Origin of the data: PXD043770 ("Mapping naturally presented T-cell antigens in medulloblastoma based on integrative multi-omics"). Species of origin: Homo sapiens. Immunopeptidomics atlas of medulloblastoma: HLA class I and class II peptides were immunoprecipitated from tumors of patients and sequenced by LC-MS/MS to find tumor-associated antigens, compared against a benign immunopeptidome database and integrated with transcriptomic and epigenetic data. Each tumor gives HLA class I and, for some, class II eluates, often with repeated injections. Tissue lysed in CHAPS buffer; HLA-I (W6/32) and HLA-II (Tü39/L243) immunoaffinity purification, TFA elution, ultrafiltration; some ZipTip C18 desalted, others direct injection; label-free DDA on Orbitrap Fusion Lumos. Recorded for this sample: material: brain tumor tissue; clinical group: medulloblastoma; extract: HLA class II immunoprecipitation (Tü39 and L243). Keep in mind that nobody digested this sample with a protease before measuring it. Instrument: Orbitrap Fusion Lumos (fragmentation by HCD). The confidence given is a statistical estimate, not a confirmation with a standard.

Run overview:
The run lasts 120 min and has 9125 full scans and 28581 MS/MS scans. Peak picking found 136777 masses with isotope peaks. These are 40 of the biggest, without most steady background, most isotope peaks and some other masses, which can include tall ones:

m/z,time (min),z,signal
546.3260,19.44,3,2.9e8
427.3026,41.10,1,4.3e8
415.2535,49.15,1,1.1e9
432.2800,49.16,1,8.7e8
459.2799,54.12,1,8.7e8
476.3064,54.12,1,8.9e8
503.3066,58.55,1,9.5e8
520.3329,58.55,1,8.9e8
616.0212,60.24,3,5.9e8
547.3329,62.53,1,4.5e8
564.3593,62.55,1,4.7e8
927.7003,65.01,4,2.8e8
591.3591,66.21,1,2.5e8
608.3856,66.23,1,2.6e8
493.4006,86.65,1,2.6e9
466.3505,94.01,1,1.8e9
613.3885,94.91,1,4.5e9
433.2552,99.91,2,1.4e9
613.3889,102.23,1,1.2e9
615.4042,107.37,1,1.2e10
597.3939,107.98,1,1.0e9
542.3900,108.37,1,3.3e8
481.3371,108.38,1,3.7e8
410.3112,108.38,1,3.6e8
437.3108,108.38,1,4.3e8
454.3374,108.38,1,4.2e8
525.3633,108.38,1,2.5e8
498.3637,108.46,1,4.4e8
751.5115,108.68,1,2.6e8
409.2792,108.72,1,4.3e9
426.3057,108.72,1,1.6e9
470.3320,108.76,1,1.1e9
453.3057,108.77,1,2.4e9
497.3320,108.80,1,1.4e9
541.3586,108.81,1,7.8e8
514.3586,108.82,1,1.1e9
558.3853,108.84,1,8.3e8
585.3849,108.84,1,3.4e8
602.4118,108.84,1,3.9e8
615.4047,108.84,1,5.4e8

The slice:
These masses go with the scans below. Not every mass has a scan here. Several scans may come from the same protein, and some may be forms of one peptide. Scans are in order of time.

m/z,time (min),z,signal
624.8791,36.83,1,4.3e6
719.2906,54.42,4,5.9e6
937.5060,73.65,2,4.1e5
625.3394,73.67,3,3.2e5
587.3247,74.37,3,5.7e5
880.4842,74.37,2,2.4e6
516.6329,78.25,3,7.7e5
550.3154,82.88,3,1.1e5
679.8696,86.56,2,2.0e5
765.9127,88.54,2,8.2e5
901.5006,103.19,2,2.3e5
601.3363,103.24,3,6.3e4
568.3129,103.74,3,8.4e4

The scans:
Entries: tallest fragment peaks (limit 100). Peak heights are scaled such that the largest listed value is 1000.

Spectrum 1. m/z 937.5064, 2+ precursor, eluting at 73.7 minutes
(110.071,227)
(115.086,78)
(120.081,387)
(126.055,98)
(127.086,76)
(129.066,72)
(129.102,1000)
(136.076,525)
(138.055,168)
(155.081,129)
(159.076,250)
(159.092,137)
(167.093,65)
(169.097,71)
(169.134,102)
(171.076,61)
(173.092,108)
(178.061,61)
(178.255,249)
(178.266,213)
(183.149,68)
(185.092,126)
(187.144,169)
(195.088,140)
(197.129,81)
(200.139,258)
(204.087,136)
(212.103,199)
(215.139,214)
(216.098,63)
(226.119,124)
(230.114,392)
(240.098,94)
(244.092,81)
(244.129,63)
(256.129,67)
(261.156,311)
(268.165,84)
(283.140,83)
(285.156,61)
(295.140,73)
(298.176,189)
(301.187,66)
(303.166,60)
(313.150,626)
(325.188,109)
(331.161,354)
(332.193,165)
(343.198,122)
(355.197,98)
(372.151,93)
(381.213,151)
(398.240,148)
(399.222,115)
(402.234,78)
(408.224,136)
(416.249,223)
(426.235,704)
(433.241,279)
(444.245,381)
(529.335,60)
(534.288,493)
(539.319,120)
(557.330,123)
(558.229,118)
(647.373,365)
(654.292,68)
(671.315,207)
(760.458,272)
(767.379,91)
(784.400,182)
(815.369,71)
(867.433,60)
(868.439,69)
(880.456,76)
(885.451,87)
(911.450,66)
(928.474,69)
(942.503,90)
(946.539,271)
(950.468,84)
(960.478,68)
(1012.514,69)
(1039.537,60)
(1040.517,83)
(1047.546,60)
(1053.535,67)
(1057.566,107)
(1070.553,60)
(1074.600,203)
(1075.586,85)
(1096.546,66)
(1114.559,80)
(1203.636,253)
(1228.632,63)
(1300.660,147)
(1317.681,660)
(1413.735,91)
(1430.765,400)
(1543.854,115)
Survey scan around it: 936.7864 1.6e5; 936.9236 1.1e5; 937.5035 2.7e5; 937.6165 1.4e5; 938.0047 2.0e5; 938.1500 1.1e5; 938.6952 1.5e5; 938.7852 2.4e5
Suggested sequence: TGATLINEQWLLTTAKN (99%)
From: Haptoglobin (HP, P00738) (or a close relative)
Fragment annotation:
426.235: b5-H2O
1317.681: y11
313.150: b4-H2O
534.288: y5
1430.765: y12
230.114: b3
444.245: b5
647.373: y6
331.161: b4
261.156: y2
433.241: y4
760.458: y7
946.539: y8
200.139: internal AK
1203.636: y10
159.076: b2
416.249: a5
215.139: internal TL
1074.600: y9
212.103: b3-H2O
187.144: internal TL-CO
332.193: y3
1300.660: y11-NH3
159.092: Imm-W
155.081: internal AT-H2O
557.330: b6
343.198: internal GATL
539.319: b6-H2O
558.229: internal NEQW
1543.854: y13
173.092: internal AT
1057.566: y9-NH3
372.151: internal NEQ
1413.735: y12-NH3
244.092: internal NE
197.129: internal TL-H2O
1114.559: b10
402.234: internal TTAK
129.066: internal GA
928.474: b9
301.187: internal TAK
911.450: b9-NH3
1096.546: b10-H2O
216.098: internal NE-CO
244.129: y2-NH3
529.335: a6
303.166: a4

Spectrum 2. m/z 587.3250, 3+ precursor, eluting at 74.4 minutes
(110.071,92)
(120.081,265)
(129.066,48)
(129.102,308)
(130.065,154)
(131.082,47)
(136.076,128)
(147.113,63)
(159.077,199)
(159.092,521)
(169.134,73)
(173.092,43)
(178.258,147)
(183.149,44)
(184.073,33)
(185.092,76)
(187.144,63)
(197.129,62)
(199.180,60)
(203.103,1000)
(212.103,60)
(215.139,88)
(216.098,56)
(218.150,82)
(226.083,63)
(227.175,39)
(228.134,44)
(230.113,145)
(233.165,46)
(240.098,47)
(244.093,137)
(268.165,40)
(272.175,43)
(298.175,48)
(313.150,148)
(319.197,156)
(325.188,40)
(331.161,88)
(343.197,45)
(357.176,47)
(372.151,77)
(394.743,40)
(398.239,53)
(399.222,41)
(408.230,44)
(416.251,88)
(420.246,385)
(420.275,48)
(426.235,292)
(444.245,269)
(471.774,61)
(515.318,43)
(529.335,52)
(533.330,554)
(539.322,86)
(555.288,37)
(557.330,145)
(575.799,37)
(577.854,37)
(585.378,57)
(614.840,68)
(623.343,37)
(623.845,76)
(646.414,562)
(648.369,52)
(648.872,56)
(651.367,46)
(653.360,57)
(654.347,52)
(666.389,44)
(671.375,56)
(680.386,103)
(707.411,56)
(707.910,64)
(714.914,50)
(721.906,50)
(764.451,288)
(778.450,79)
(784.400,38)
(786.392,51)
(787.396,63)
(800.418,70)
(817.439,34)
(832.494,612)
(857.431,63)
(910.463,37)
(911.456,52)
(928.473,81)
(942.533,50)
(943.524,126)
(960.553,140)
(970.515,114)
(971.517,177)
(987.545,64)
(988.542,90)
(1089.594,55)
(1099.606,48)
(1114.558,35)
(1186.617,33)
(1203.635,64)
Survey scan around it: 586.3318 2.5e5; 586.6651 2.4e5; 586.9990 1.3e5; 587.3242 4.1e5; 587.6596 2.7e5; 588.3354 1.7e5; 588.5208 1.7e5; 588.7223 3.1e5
Relative to scan 1, this peptide measures about 114.05 Da lighter. Shared peaks include that scan's b2, b3, b4, b5, b6, b9 and b10. Moved by the same mass: scan 1's y2 to 147.113 (y1 here), y3 to 218.150 (y2 here), y4 to 319.197 (y3 here), y5 to 420.246 (y4 here), y6 to 533.330 (y5 here).
Suggested sequence: TGATLINEQWLLTTAK (99%)
From: Haptoglobin (HP, P00738) (or a close relative)
Fragment annotation:
832.494: y7
646.414: y6
533.330: y5
159.092: Imm-W
420.246: y4
129.102: y1-H2O
426.235: b5-H2O
444.245: b5
159.077: b2
319.197: y3
313.150: b4-H2O
230.113: b3
557.330: b6
960.553: y8
244.093: internal NE
943.524: y8-NH3
331.161: b4
416.251: a5
215.139: internal TL
539.322: b6-H2O
218.150: y2
928.473: b9
372.151: internal NEQ
800.418: b8
1203.635: y10
147.113: y1
226.083: internal NE-H2O
187.144: internal TL-CO
197.129: internal TL-H2O
471.774: y8-H2O++
212.103: b3-H2O
199.180: internal LI-CO
653.360: b7-H2O
216.098: internal NE-CO
671.375: b7
1089.594: y9
654.347: b7-NH3
911.456: b9-NH3
529.335: a6
942.533: y8-H2O
129.066: internal GA
357.176: internal INE
131.082: a2
343.197: internal GATL
228.134: internal IN
173.092: internal AT
515.318: y5-H2O
227.175: internal LI
910.463: b9-H2O
1114.558: b10
1186.617: y10-NH3
Probable second peptide in the scan: ERQMLQALKFLPVPS (3+), giving y2 203.103, y4 399.222, b6 786.392, b7 857.431, b8 970.515

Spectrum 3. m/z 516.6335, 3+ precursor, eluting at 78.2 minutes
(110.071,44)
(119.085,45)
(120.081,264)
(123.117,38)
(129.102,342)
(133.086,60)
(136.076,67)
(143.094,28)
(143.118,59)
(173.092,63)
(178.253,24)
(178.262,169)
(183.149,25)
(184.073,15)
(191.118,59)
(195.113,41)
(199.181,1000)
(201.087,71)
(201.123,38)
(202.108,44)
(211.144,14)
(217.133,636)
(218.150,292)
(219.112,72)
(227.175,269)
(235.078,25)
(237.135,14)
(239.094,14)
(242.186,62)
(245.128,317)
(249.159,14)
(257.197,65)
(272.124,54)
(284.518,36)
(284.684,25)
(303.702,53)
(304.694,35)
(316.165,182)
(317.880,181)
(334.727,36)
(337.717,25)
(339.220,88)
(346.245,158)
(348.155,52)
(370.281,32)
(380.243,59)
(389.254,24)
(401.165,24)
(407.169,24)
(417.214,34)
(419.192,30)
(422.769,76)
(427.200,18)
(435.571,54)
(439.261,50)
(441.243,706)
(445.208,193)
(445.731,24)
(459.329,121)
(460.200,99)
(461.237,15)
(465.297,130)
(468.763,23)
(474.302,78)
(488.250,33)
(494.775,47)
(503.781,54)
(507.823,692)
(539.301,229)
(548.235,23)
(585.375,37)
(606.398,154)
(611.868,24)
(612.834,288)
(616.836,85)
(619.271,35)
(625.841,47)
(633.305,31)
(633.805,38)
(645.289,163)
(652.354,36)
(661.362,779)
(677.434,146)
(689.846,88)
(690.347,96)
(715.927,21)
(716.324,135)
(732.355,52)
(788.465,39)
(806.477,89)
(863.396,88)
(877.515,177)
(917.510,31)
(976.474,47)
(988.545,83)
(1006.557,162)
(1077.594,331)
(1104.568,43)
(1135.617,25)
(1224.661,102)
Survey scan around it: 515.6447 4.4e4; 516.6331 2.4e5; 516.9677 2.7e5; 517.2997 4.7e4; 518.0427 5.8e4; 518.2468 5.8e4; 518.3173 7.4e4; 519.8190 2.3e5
Suggested sequence: LLPFAEAEAFLKKA (99%)
From: MAP7 domain-containing protein 1 (MAP7D1, Q3KQU3)
Fragment annotation:
199.181: a2
661.362: y12++
441.243: y12+++
217.133: internal PF-CO
1077.594: y10
245.128: internal PF
218.150: y2
612.834: y11++
227.175: b2
120.081: Imm-F
539.301: y10++
445.208: internal PFAE
316.165: internal PFA
877.515: y8
645.289: internal PFAEAE
1006.557: y9
346.245: y3
606.398: y5
677.434: y6
459.329: y4
1224.661: y11
806.477: y7
339.220: y6++
988.545: y9-H2O
219.112: internal FA
201.087: internal AE
257.197: internal KK
173.092: internal AE-CO
242.186: internal LK
191.118: internal FA-CO
503.781: y9++
272.124: internal AEA
303.702: y5++
348.155: internal FAE
439.261: y8++
494.775: y9-H2O++
788.465: y7-H2O
201.123: y2-NH3
652.354: y12-H2O++
370.281: internal LKK
419.192: internal FAEA
183.149: internal LP-CO
389.254: internal FLK
401.165: internal AEAE
461.237: internal EAFL
211.144: internal LP

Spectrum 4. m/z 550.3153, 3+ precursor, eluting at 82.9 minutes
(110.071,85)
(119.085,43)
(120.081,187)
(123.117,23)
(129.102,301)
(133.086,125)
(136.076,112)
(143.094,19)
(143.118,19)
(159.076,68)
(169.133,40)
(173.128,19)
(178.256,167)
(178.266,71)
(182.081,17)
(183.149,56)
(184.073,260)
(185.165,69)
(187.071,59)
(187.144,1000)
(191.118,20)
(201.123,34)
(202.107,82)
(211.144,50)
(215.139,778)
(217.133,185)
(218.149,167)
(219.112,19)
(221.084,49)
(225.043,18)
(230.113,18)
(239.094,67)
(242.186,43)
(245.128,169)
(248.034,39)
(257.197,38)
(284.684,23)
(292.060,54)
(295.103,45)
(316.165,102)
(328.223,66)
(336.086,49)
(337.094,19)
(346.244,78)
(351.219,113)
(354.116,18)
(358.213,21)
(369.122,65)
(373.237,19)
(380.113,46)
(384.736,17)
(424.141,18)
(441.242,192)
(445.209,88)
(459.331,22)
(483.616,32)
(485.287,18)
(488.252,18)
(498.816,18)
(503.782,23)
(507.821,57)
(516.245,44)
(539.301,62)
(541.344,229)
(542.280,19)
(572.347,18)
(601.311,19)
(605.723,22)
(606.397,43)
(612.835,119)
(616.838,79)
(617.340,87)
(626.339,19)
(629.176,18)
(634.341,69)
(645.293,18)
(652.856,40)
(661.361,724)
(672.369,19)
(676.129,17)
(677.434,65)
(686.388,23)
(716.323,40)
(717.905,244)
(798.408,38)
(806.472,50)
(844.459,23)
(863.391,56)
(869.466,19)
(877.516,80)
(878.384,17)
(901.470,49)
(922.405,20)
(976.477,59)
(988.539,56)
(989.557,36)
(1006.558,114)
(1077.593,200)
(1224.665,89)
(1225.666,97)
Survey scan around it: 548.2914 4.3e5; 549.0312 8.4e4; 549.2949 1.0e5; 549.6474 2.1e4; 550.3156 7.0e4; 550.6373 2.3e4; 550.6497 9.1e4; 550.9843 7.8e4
Against scan 3, the neutral mass is about 101.05 Da heavier. The peaks in common include scan 3's y9, y9++, y10, y10++, y11, y11++, y12++ and y12+++. Moved by the same mass: scan 3's b2 to 328.223 (b3 here).
Suggested sequence: TLLPFAEAEAFLKKA (99%)
From: MAP7 domain-containing protein 1 (MAP7D1, Q3KQU3)
Fragment annotation:
187.144: a2
215.139: b2
661.361: y12++
717.905: y13++
1077.593: y10
441.242: y12+++
120.081: Imm-F
217.133: internal PF-CO
245.128: internal PF
218.149: y2
612.835: y11++
1006.558: y9
316.165: internal PFA
1225.666: y11 iso1
1224.665: y11
445.209: internal PFAE
877.516: y8
346.244: y3
328.223: b3
677.434: y6
539.301: y10++
183.149: internal LP-CO
988.539: y9-H2O
806.472: y7
211.144: internal LP
516.245: internal PFAEA
242.186: internal LK
606.397: y5
257.197: internal KK
201.123: y2-NH3
503.782: y9++
459.331: y4
358.213: internal LPF
191.118: internal FA-CO
219.112: internal FA
572.347: b5

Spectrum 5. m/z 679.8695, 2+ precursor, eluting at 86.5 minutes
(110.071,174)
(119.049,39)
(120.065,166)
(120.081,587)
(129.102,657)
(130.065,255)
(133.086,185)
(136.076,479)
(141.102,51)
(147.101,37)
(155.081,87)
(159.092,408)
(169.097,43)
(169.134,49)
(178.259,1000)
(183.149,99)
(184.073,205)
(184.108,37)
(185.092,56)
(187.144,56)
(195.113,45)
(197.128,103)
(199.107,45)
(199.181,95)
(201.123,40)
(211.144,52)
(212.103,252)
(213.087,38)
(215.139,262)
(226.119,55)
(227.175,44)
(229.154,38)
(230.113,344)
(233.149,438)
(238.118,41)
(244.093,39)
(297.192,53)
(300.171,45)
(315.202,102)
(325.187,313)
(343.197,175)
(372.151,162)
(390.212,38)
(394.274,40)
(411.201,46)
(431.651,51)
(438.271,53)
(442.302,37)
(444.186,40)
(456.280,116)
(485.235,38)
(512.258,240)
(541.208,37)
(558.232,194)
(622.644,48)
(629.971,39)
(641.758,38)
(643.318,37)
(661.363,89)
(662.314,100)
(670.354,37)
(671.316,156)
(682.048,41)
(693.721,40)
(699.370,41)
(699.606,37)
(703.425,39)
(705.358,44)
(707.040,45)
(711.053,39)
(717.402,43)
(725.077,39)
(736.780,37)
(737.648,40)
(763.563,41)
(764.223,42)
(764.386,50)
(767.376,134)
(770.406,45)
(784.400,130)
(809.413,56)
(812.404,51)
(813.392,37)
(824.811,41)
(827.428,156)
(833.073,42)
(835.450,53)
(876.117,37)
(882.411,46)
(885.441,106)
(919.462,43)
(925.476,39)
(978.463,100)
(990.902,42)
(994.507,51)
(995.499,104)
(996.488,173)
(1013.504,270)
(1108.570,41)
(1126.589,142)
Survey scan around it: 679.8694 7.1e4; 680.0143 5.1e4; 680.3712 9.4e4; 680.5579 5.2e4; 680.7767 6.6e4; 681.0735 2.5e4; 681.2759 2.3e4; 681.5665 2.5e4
Suggested sequence: GATLINEQWLLT (99%)
From: Haptoglobin (HP, P00738) (or a close relative)
Fragment annotation:
233.149: y2
159.092: Imm-W
230.113: b3
325.187: b4-H2O
1013.504: b9
215.139: y2-H2O
212.103: b3-H2O
558.232: internal NEQW
343.197: b4
120.065: y1
372.151: internal NEQ
827.428: b8
1126.589: b10
456.280: b5
885.441: y7-H2O
995.499: b9-H2O
315.202: a4
809.413: b8-H2O
438.271: b5-H2O
699.370: b7
1108.570: b10-H2O
444.186: internal EQW
485.235: internal INEQ

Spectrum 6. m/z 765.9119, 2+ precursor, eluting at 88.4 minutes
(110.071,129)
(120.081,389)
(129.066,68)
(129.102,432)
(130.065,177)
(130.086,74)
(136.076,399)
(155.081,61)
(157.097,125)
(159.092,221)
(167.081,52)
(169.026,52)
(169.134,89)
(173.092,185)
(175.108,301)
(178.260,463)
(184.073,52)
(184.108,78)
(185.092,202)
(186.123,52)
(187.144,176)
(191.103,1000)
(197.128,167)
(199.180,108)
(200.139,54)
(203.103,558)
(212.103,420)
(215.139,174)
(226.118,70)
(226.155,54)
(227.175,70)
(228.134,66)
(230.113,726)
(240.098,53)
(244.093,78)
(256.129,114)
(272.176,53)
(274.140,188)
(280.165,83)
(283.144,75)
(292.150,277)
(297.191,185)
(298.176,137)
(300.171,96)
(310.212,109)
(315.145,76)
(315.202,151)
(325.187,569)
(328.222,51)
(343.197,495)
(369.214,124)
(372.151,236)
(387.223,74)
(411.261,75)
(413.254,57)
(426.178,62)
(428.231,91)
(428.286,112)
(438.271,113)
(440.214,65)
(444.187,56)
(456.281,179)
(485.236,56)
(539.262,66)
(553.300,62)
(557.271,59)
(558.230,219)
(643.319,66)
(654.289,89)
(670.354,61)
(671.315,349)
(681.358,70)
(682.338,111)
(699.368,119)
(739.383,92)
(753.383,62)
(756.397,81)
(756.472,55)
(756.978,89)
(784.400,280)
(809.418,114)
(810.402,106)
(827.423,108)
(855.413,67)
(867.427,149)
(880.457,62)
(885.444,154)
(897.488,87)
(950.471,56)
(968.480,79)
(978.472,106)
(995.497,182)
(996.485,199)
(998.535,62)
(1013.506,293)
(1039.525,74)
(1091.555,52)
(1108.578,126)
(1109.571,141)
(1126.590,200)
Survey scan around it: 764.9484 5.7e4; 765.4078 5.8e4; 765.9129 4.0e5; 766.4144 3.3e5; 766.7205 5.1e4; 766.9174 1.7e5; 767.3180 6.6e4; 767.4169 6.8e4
Against scan 5, this peptide measures about 172.08 Da heavier. Recurring here: scan 5's b3, b4, b5, b7, b8, b9 and b10. Shifted by that mass: scan 5's y1 to 292.150 (y3 here).
Suggested sequence: GATLINEQWLLTTA (99%)
From: Haptoglobin (HP, P00738) (or a close relative)
Fragment annotation:
191.103: y2
230.113: b3
325.187: b4-H2O
203.103: internal TT
343.197: b4
212.103: b3-H2O
175.108: internal TT-CO
1013.506: b9
292.150: y3
372.151: internal NEQ
159.092: Imm-W
558.230: internal NEQW
185.092: internal TT-H2O
1126.590: b10
996.485: b9-NH3
274.140: y3-H2O
173.092: y2-H2O
995.497: b9-H2O
456.281: b5
187.144: internal TL-CO
215.139: internal TL
197.128: internal TL-H2O
315.202: a4
1109.571: b10-NH3
1108.578: b10-H2O
699.368: b7
809.418: b8-H2O
438.271: b5-H2O
428.286: a5
682.338: b7-NH3
310.212: internal TLI-H2O
827.423: b8
199.180: internal LI-CO
810.402: b8-NH3
300.171: internal WL
428.231: internal QWL
244.093: internal NE
315.145: internal QW
387.223: y4-H2O
681.358: b7-H2O
227.175: internal LI
129.066: b2
228.134: internal IN
426.178: internal EQW-H2O
553.300: b6-NH3
557.271: internal EQWL
413.254: internal WLL
444.187: internal EQW
485.236: internal INEQ
200.139: internal IN-CO
272.176: internal WL-CO
328.222: internal TLI

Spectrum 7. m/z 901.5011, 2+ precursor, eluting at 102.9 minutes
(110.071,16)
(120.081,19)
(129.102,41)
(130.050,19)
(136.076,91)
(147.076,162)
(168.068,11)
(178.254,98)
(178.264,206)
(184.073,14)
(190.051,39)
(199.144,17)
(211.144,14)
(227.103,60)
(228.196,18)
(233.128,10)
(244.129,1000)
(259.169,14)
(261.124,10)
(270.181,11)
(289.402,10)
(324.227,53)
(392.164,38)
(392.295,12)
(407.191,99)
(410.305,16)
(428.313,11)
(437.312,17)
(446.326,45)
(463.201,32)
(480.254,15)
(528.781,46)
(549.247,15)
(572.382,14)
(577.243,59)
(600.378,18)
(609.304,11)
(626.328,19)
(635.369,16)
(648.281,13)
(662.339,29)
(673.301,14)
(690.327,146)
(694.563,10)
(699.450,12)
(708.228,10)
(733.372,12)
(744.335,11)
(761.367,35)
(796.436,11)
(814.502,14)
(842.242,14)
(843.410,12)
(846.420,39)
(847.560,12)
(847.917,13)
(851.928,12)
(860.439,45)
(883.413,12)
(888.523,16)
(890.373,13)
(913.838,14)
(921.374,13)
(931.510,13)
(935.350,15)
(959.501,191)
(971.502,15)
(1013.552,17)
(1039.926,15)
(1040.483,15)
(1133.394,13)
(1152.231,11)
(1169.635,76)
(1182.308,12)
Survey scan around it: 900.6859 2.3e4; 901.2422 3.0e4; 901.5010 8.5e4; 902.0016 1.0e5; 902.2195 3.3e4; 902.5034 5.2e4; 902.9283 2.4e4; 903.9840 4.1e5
Suggested sequence: VVAPFM[Oxidation]ANIPLLLYPQ (99%)
From: Prosaposin (PSAP, P07602)
Fragment annotation:
244.129: y2
959.501: b9
147.076: y1
690.327: internal PFM[Oxidation]ANI
407.191: y3
136.076: Imm-Y
1169.635: b11
227.103: y2-NH3
577.243: internal PFM[Oxidation]AN
324.227: internal IPL
846.420: b8
392.164: internal PFM[Oxidation]
463.201: internal APFM[Oxidation]
130.050: y1-NH3
120.081: Imm-F
600.378: internal PLLLY
199.144: b2
437.312: internal IPLL
211.144: internal IP
931.510: a9
270.181: b3
261.124: internal YP
233.128: internal YP-CO

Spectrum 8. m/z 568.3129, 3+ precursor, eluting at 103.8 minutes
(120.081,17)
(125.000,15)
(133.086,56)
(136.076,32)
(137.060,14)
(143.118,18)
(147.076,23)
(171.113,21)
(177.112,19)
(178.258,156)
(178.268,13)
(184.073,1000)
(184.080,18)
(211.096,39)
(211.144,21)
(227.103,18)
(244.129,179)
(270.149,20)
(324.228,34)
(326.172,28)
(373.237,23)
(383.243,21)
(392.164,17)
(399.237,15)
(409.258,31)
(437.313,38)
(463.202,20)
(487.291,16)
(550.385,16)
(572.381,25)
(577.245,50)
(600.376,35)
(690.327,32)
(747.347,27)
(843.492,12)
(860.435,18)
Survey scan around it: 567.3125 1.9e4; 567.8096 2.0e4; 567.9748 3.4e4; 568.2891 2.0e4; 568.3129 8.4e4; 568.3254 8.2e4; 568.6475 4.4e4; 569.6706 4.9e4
Against scan 7, the neutral mass is about 99.07 Da lighter. The peaks in common include scan 7's y1 and y2. Moved by the same mass: that scan's b3 to 171.113 (b2 here), b8 to 747.347 (b7 here), b9 to 860.435 (b8 here).
Suggested sequence: VAPFM[Oxidation]ANIPLLLYPQ (90%)
From: Prosaposin (PSAP, P07602)
Fragment annotation:
244.129: y2
136.076: Imm-Y
747.347: b7
147.076: y1
171.113: b2
860.435: b8
143.118: a2
227.103: y2-NH3
120.081: Imm-F
843.492: y7

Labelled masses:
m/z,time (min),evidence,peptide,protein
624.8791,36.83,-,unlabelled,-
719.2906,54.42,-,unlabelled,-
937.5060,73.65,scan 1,TGATLINEQWLLTTAKN,HP (or a close relative)
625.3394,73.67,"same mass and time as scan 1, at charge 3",TGATLINEQWLLTTAKN,HP (or a close relative)
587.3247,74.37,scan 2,TGATLINEQWLLTTAK,HP (or a close relative)
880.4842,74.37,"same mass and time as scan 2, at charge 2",TGATLINEQWLLTTAK,HP (or a close relative)
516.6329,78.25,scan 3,LLPFAEAEAFLKKA,MAP7D1
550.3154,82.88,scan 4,TLLPFAEAEAFLKKA,MAP7D1
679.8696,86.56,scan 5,GATLINEQWLLT,HP (or a close relative)
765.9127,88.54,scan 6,GATLINEQWLLTTA,HP (or a close relative)
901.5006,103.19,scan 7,VVAPFM[Oxidation]ANIPLLLYPQ,PSAP
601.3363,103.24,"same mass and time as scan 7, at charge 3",VVAPFM[Oxidation]ANIPLLLYPQ,PSAP
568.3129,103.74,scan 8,VAPFM[Oxidation]ANIPLLLYPQ,PSAP

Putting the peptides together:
- Scans 1, 2, 5 and 6: 4 peptides of Haptoglobin (HP, P00738). These scans cover residues 187-203 of its 406 residues. Each could also come from a close relative.
- Scans 3 and 4: 2 peptides of MAP7 domain-containing protein 1 (MAP7D1, Q3KQU3). These scans cover residues 816-830 of its 841 residues.
- Scans 7 and 8: 2 peptides of Prosaposin (PSAP, P07602). These scans cover residues 167-182 of its 524 residues.